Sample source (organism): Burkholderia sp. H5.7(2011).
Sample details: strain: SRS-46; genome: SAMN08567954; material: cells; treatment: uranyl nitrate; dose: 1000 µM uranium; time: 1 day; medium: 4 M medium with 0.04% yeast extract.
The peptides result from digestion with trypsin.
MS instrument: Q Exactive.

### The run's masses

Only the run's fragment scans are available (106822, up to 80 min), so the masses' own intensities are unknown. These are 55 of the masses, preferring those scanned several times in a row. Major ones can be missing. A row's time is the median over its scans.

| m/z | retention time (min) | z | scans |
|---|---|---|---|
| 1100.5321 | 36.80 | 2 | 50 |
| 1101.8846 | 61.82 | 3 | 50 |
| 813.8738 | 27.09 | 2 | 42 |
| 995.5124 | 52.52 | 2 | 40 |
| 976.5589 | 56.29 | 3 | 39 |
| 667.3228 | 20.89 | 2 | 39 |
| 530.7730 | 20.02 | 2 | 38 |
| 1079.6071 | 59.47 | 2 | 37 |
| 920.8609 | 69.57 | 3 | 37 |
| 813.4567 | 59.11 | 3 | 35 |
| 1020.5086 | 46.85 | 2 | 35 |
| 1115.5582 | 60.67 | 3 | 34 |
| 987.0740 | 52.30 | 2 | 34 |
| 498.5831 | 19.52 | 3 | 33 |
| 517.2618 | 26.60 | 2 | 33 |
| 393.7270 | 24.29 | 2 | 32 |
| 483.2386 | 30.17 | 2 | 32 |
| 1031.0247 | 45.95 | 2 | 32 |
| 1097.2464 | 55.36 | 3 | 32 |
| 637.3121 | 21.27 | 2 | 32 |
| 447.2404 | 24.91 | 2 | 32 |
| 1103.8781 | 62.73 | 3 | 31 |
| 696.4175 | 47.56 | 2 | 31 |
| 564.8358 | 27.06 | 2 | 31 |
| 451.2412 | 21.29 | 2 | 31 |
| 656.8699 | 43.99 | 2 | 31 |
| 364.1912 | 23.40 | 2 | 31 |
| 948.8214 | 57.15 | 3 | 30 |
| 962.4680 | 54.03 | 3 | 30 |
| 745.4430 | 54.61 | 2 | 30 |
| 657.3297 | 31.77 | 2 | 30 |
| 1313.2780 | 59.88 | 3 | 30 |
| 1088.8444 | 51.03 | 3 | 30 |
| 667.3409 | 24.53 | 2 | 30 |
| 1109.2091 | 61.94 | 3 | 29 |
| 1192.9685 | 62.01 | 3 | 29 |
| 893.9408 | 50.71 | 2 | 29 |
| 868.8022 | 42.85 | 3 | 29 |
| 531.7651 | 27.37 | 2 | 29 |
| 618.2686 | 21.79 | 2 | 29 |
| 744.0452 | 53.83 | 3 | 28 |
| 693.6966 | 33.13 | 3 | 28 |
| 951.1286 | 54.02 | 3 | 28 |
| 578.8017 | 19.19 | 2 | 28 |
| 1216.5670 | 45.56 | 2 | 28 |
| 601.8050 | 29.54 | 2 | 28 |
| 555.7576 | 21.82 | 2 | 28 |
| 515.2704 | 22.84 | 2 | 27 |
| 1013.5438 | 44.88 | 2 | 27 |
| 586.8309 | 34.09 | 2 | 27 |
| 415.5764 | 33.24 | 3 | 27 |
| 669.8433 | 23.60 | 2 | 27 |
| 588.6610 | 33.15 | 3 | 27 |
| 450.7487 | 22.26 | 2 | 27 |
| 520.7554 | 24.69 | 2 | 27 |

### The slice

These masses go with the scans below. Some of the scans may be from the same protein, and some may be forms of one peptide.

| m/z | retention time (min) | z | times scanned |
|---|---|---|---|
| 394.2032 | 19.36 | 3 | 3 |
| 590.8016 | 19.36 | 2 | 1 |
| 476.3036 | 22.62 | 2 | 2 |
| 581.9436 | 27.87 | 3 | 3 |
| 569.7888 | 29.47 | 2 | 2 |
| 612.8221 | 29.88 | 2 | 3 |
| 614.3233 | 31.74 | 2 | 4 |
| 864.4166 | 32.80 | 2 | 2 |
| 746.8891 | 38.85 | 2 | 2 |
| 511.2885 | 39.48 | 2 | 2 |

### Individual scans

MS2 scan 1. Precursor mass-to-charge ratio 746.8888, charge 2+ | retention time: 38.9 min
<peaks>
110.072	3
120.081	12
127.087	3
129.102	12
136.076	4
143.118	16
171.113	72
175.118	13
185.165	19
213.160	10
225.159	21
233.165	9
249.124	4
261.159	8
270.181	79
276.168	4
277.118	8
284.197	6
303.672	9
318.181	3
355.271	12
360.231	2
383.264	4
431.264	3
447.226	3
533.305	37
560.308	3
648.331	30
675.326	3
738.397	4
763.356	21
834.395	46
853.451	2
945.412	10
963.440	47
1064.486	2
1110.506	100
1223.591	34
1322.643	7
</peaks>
What each peak is:
y1 175.118
y2 276.168
y5 533.305
y6 648.331
y7 763.356
y8 834.395
y9 963.440
y10 1110.506
y11 1223.591
y12 1322.643
b2 171.113
b3 270.181
b4 383.264
a2 143.118
a4 355.271
int VI-CO 185.165
int VI 213.160
int IF-CO 233.165
int FE-CO 249.124
int IF 261.159
int FE 277.118
int AVI 284.197
int AVIF 431.264
Imm-F 120.081
Matches:
1. VAVIFEADDGTVTR (confidence 0.99)
Source protein: Acetyl-coenzyme A synthetase (acsA, A0A124L360, Burkholderia ubonensis)

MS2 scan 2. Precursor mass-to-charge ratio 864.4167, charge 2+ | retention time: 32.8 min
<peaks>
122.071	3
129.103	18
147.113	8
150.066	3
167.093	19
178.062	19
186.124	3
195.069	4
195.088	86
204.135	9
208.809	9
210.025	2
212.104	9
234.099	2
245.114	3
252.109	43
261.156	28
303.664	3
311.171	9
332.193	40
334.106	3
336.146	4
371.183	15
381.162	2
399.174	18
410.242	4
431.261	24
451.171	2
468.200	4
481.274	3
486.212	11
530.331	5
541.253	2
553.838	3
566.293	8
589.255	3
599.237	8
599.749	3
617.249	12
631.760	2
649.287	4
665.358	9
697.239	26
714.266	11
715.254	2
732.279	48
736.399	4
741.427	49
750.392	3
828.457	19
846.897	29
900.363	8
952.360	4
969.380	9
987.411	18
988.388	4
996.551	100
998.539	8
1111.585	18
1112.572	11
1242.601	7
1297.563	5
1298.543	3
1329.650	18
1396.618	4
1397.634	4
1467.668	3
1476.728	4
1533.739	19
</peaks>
What each peak is:
y1 147.113
y2 204.135
y3 261.156
y4 332.193
y5 431.261
y6 530.331
y8 741.427
y9 828.457
y11 996.551
y12 1111.585
y14 1329.650
y15 1476.728
y16 1533.739
b2 195.088
b3 252.109
b4 399.174
b5 486.212
b6 617.249
b7 732.279
b9 900.363
b12²⁺ 599.749
b13 1297.563
b13²⁺ 649.287
b15 1467.668
y1-H2O 129.103
y2-H2O 186.124
b3-H2O 234.099
b5-H2O 468.200
b6-H2O 599.237
b7-H2O 714.266
b10-H2O 969.380
a2 167.093
a4 371.183
a6 589.255
int PN 212.104
int PNV 311.171
int SMD 334.106
int PNVV 410.242
int PNVVA 481.274
int PASPNV 566.293
Matches:
1. GHGFSMDPASPNVVAGGK (confidence 0.99)
Source protein: a variant or close relative of Gamma-glutamyltransferase (WK67_17705, A0AAU8UKK4, Burkholderia ubonensis)

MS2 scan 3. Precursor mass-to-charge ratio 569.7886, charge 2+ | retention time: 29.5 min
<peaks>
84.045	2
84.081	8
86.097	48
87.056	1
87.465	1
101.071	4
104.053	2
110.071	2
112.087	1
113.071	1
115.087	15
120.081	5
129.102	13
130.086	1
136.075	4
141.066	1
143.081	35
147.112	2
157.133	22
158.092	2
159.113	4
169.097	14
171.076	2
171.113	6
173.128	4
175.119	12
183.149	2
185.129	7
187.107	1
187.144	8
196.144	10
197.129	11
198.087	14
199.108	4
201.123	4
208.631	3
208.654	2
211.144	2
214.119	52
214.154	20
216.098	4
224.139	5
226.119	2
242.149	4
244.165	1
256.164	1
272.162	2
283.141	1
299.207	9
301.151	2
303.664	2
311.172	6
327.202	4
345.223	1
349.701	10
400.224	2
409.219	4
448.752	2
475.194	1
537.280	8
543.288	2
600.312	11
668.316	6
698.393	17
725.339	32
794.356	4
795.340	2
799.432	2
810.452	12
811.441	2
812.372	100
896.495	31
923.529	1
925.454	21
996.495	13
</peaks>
What each peak is:
y1 175.119
y3 409.219
y4 537.280
y5 668.316
y6 725.339
y7 812.372
y8 925.454
y9 996.495
b2 143.081
b3 214.119
b4 327.202
y1-NH3 158.092
y7-H2O 794.356
y7-NH3 795.340
a2 115.087
a4 299.207
int AI-CO 157.133
int IS-CO 173.128
int AI 185.129
int IS 201.123
int AAI 256.164
int AIS 272.162
Imm-Q-NH3 84.045
Imm-L/I 86.097
Imm-Q 101.071
Imm-M 104.053
Imm-R-NH3 112.087
Imm-Y 136.075
Matches:
1. AAAISGMQAYR (confidence 0.99)
Source protein: Acetyl-coenzyme A synthetase (acsA, A0A124L360, Burkholderia ubonensis)

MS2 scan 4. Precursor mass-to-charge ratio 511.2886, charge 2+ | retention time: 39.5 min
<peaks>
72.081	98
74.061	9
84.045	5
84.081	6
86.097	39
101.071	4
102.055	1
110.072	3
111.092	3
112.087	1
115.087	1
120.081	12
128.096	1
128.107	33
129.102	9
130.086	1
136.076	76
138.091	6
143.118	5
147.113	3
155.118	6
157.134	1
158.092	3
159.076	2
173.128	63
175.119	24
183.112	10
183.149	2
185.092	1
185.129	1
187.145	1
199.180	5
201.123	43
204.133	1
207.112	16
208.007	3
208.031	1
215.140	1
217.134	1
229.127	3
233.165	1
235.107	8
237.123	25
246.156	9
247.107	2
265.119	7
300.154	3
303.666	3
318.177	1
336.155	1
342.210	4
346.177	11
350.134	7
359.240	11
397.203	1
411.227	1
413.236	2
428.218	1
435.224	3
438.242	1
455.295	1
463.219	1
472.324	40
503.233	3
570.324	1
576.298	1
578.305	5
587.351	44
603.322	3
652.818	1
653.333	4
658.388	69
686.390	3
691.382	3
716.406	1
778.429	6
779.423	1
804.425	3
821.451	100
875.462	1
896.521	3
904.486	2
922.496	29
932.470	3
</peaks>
What each peak is:
y1 175.119
y2 246.156
y3 359.240
y4 472.324
y5 587.351
y6 658.388
y7 821.451
y7²⁺ 411.227
y8 922.496
b2 201.123
b4 435.224
y1-NH3 158.092
y2-NH3 229.127
y3-NH3 342.210
y4-NH3 455.295
y5-NH3 570.324
y7-NH3 804.425
y8-H2O 904.486
b2-H2O 183.112
b3-H2O 346.177
a2 173.128
int LA-CO 157.134
int LA 185.129
int YA-CO 207.112
int YA 235.107
int TY-CO 237.123
int TY-H2O 247.107
int TY 265.119
int ADL 300.154
int TYA 336.155
int YAD 350.134
int ADLL 413.236
int YADL 463.219
Imm-V 72.081
Imm-T 74.061
Imm-L/I 86.097
Imm-R-NH3 112.087
Imm-Y 136.076
Matches:
1. VTYADLLAR (confidence 0.99)
Source protein: Acetyl-coenzyme A synthetase (acsA, A0A124L360, Burkholderia ubonensis)

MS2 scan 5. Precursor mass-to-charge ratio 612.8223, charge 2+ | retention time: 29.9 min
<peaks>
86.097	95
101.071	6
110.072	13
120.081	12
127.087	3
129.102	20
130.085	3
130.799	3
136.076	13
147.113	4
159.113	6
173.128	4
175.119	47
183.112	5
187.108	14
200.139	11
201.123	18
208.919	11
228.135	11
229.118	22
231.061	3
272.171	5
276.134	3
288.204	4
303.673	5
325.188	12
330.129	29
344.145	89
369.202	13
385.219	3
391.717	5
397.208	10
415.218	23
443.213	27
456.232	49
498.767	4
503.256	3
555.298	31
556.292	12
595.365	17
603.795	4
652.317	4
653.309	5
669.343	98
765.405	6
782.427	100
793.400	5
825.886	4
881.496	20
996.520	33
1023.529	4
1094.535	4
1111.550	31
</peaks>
What each peak is:
y1 175.119
y3 369.202
y4 456.232
y5 555.298
y6 669.343
y7 782.427
y7²⁺ 391.717
y8 881.496
y9 996.520
y9²⁺ 498.767
y10 1111.550
b2 229.118
b3 344.145
b4 443.213
b5 556.292
y6-NH3 652.317
y7-NH3 765.405
b6-NH3 653.309
a2 201.123
a4 415.218
int VS-CO 159.113
int VS 187.108
int LN-CO 200.139
int LN 228.135
int DD 231.061
int DDV 330.129
Imm-L/I 86.097
Imm-H 110.072
Matches:
1. IDDVLNVSGHR (confidence 0.99)
Source protein: Acetyl-coenzyme A synthetase (acsA, A0A124L360, Burkholderia ubonensis)

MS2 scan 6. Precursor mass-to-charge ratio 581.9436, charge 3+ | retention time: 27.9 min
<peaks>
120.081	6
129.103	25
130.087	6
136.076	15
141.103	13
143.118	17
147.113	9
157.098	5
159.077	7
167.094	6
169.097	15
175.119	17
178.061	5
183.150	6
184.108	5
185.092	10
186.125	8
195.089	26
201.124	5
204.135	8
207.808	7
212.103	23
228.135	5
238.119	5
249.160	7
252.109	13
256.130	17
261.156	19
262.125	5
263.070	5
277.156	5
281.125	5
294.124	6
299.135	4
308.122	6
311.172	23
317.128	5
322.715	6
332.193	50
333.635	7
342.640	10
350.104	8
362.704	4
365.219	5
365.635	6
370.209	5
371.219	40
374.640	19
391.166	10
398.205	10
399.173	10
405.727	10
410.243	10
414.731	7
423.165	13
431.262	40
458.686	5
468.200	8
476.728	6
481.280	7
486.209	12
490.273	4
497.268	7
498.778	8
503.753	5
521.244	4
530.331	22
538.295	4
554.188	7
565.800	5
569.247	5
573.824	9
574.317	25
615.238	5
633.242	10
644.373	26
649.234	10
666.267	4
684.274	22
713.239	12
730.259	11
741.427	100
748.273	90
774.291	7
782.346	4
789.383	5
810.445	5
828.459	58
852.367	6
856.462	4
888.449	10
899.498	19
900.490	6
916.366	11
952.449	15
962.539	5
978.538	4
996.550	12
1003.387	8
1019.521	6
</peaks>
Compared with scan 2, this peptide measures about 15.99 Da heavier. The peaks in common include scan 2's y2, y3, y4, y5, y6, y8, y9 and y11. Moved by the same mass: scan 2's b6 to 633.242, b7 to 748.273, b9 to 916.366.
What each peak is:
y1 147.113
y2 204.135
y3 261.156
y4 332.193
y5 431.262
y6 530.331
y7 644.373
y8 741.427
y8²⁺ 371.219
y9 828.459
y9²⁺ 414.731
y10 899.498
y11 996.550
y11²⁺ 498.778
b2 195.089
b3 252.109
b5 486.209
b6 633.242
b6²⁺ 317.128
b7 748.273
b7²⁺ 374.640
b8²⁺ 423.165
b9 916.366
b9²⁺ 458.686
b10 1003.387
y1-H2O 129.103
y1-NH3 130.087
y2-H2O 186.125
y8-NH3²⁺ 362.704
y9-H2O 810.445
y9-H2O²⁺ 405.727
y11-H2O 978.538
b5-H2O 468.200
b6-CH4SO 569.247
b6-H2O 615.238
b6-H2O²⁺ 308.122
b7-CH4SO 684.274
b7-H2O 730.259
b7-H2O²⁺ 365.635
b9-CH4SO 852.367
a2 167.094
int PA-CO 141.103
int SP-CO 157.098
int AS 159.077
int PA 169.097
int PN-CO 184.108
int SP 185.092
int PN 212.103
int VAG 228.135
int PAS-H2O 238.119
int PAS 256.130
int M[Oxidation]D 263.070
int SPN-H2O 281.125
int SPN 299.135
int PNV 311.172
int SM[Oxidation]D 350.104
int SPNV 398.205
int PNVV 410.243
int PNVVA 481.280
Imm-F 120.081
Matches:
1. GHGFSM[Oxidation]DPASPNVVAGGK (confidence 0.99)
Source protein: a variant or close relative of Gamma-glutamyltransferase (WK67_17705, A0AAU8UKK4, Burkholderia ubonensis)

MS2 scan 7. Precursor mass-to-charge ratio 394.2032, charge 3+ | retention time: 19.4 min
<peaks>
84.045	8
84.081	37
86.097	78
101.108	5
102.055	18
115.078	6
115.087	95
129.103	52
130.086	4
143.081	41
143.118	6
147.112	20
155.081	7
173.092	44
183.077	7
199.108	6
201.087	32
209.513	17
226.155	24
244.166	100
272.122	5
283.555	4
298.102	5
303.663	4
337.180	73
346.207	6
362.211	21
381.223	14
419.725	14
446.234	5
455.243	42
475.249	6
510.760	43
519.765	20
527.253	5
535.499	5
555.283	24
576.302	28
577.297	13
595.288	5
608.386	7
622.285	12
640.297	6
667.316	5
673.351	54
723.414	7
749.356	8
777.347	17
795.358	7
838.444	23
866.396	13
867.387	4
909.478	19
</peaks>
What each peak is:
y1 147.112
y2 244.166
y3 381.223
y5 608.386
y6 723.414
y6²⁺ 362.211
y7 838.444
y7²⁺ 419.725
y8 909.478
y8²⁺ 455.243
y9²⁺ 519.765
y10²⁺ 555.283
b2 143.081
b3 272.122
y1-H2O 129.103
y1-NH3 130.086
y2-H2O 226.155
y8-H2O²⁺ 446.234
y9-H2O²⁺ 510.760
a2 115.087
int AE-CO 173.092
int AE-H2O 183.077
int AE 201.087
Imm-E-H2O 84.045
Imm-K-NH3 84.081
Imm-K 101.108
Imm-E 102.055
Matches:
1. AAEADDKVHPK (confidence 0.99)
Source protein: Acetyl-coenzyme A synthetase (acsA, A0A124L360, Burkholderia ubonensis)
Another precursor seems to contribute: IPTEAQK [z=2] - y3 346.207, y4 475.249, y5 576.302, y6 673.351

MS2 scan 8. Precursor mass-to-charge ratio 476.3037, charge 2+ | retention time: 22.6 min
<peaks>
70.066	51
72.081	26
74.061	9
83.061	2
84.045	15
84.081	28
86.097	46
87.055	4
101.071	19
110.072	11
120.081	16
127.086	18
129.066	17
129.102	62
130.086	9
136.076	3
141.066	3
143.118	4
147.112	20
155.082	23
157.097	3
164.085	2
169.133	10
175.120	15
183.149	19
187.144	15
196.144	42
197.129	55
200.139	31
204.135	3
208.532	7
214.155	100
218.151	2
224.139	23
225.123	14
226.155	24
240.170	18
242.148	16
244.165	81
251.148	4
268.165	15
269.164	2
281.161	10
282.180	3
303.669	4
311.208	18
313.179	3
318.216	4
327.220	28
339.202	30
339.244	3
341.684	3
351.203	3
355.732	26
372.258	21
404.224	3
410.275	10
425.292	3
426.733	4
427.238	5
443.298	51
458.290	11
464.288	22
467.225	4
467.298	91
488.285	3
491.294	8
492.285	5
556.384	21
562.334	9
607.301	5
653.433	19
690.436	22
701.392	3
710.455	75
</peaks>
What each peak is:
y1 147.112
y2 244.165
y3 372.258
y4 443.298
y5 556.384
y6 653.433
y6²⁺ 327.220
y7 710.455
y7²⁺ 355.732
b2 242.148
y1-H2O 129.102
y1-NH3 130.086
y2-H2O 226.155
b2-H2O 224.139
b2-NH3 225.123
b3-H2O 281.161
b5-H2O 491.294
b5-NH3 492.285
b6-H2O 562.334
b7-H2O 690.436
a1 101.071
a2 214.155
precursor-H2O²⁺ 467.298
int GP-CO 127.086
int GP 155.082
int AK 200.139
int IGP 268.165
int PIA 282.180
int GPIA 339.202
int PIAK 410.275
Imm-P 70.066
Imm-Q-NH3 84.045
Imm-K-NH3 84.081
Imm-L/I 86.097
Matches:
1. QIGPIAKPK (confidence 0.99)
Source protein: Acetyl-coenzyme A synthetase (acsA, A0A124L360, Burkholderia ubonensis)

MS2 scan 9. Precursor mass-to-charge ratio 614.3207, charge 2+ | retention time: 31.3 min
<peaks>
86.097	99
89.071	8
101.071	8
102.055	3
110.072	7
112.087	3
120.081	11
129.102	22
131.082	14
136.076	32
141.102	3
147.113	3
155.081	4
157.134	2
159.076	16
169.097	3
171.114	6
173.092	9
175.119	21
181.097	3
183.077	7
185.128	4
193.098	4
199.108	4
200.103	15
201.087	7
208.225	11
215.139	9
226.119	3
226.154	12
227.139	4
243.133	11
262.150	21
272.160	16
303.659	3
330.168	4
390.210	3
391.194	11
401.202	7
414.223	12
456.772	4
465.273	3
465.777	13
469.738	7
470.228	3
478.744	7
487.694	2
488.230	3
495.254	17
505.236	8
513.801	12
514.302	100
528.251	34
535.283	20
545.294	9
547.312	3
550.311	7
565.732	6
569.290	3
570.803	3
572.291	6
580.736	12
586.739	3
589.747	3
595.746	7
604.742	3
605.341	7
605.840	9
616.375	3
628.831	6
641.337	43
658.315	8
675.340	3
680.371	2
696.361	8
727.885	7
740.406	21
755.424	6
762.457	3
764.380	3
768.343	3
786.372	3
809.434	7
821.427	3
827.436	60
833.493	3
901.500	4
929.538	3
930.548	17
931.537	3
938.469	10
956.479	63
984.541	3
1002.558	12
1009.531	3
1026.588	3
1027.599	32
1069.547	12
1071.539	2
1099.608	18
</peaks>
What each peak is:
y1 175.119
y2 262.150
y3 391.194
y4 528.251
y5 641.337
y6 740.406
y7 827.436
y7²⁺ 414.223
y8 956.479
y8²⁺ 478.744
y9²⁺ 535.283
y10²⁺ 570.803
b2 159.076
b3 272.160
b4 401.202
b5 488.230
y7-H2O 809.434
y8-H2O 938.469
y8-H2O²⁺ 469.738
b5-H2O 470.228
b6-H2O 569.290
a2 131.082
int AI-CO 157.134
int AI 185.128
int IE-CO 215.139
int IE 243.133
int IES 330.168
Imm-L/I 86.097
Imm-E 102.055
Imm-H 110.072
Imm-R-NH3 112.087
Matches:
1. SAIESVLHESR (confidence 0.99)
Source protein: Acetyl-coenzyme A synthetase (acsA, A0A124L360, Burkholderia ubonensis)

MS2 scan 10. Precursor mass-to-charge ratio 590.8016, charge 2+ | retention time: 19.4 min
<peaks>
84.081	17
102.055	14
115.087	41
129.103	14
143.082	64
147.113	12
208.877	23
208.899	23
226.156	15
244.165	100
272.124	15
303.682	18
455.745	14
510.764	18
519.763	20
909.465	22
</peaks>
Same neutral mass as scan 7, at another charge and at about the same time. Shared peaks include that scan's b2, b3, y1, y2 and y9²⁺.
What each peak is:
y1 147.113
y2 244.165
y9²⁺ 519.763
b2 143.082
b3 272.124
y1-H2O 129.103
y2-H2O 226.156
y9-H2O²⁺ 510.764
a2 115.087
Imm-K-NH3 84.081
Imm-E 102.055
Matches:
1. AAEADDKVHPK (confidence 0.90)
Source protein: Acetyl-coenzyme A synthetase (acsA, A0A124L360, Burkholderia ubonensis)

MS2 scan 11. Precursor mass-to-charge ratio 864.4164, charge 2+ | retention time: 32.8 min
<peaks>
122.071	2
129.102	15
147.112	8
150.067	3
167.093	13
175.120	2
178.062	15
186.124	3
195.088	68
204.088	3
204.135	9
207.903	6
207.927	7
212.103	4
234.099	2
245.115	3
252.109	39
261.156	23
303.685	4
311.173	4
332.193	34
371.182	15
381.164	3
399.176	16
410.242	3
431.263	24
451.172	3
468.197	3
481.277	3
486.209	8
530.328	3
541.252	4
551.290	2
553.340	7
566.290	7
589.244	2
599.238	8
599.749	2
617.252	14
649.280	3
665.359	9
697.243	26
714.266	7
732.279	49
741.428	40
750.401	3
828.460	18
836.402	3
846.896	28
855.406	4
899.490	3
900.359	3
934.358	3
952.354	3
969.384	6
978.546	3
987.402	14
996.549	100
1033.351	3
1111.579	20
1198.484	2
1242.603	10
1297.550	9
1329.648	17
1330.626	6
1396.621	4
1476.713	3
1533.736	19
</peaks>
Same precursor as scan 2 and at about the same time. Shared peaks include that scan's y6, y8, y9, y11, y12, y14, y15 and y16.
What each peak is:
y1 147.112
y2 204.135
y3 261.156
y4 332.193
y5 431.263
y6 530.328
y8 741.428
y9 828.460
y10 899.490
y11 996.549
y12 1111.579
y13 1242.603
y14 1329.648
y15 1476.713
y16 1533.736
b2 195.088
b3 252.109
b4 399.176
b5 486.209
b6 617.252
b7 732.279
b9 900.359
b10 987.402
b12 1198.484
b12²⁺ 599.749
b13 1297.550
b13²⁺ 649.280
b14 1396.621
y1-H2O 129.102
y2-H2O 186.124
y11-H2O 978.546
b3-H2O 234.099
b4-H2O 381.164
b5-H2O 468.197
b6-H2O 599.238
b7-H2O 714.266
b10-H2O 969.384
a2 167.093
a4 371.182
precursor-H2O²⁺ 855.406
int PN 212.103
int PNV 311.173
int PNVV 410.242
int PNVVA 481.277
int PASPNV 566.290
Matches:
1. GHGFSMDPASPNVVAGGK (confidence 0.99)
Source protein: a variant or close relative of Gamma-glutamyltransferase (WK67_17705, A0AAU8UKK4, Burkholderia ubonensis)

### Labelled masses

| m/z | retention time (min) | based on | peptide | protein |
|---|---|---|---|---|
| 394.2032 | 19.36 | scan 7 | AAEADDKVHPK | acsA |
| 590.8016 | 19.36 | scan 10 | AAEADDKVHPK | acsA |
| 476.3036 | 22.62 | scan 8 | QIGPIAKPK | acsA |
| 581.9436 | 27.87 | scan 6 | GHGFSM[Oxidation]DPASPNVVAGGK | a variant or close relative of Gamma-glutamyltransferase (A0AAU8UKK4) |
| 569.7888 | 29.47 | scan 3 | AAAISGMQAYR | acsA |
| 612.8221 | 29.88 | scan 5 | IDDVLNVSGHR | acsA |
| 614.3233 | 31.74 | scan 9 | SAIESVLHESR | acsA |
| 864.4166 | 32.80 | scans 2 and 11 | GHGFSMDPASPNVVAGGK | a variant or close relative of Gamma-glutamyltransferase (A0AAU8UKK4) |
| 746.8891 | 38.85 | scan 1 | VAVIFEADDGTVTR | acsA |
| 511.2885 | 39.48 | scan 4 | VTYADLLAR | acsA |

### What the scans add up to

- Scans 1, 3, 4, 5, 7, 8, 9 and 10: 7 peptides of Acetyl-coenzyme A synthetase (acsA, A0A124L360, Burkholderia ubonensis). These scans cover residues 2-12, 23-33, 100-122, 373-383, 529-539 and 602-610 of its 660 residues.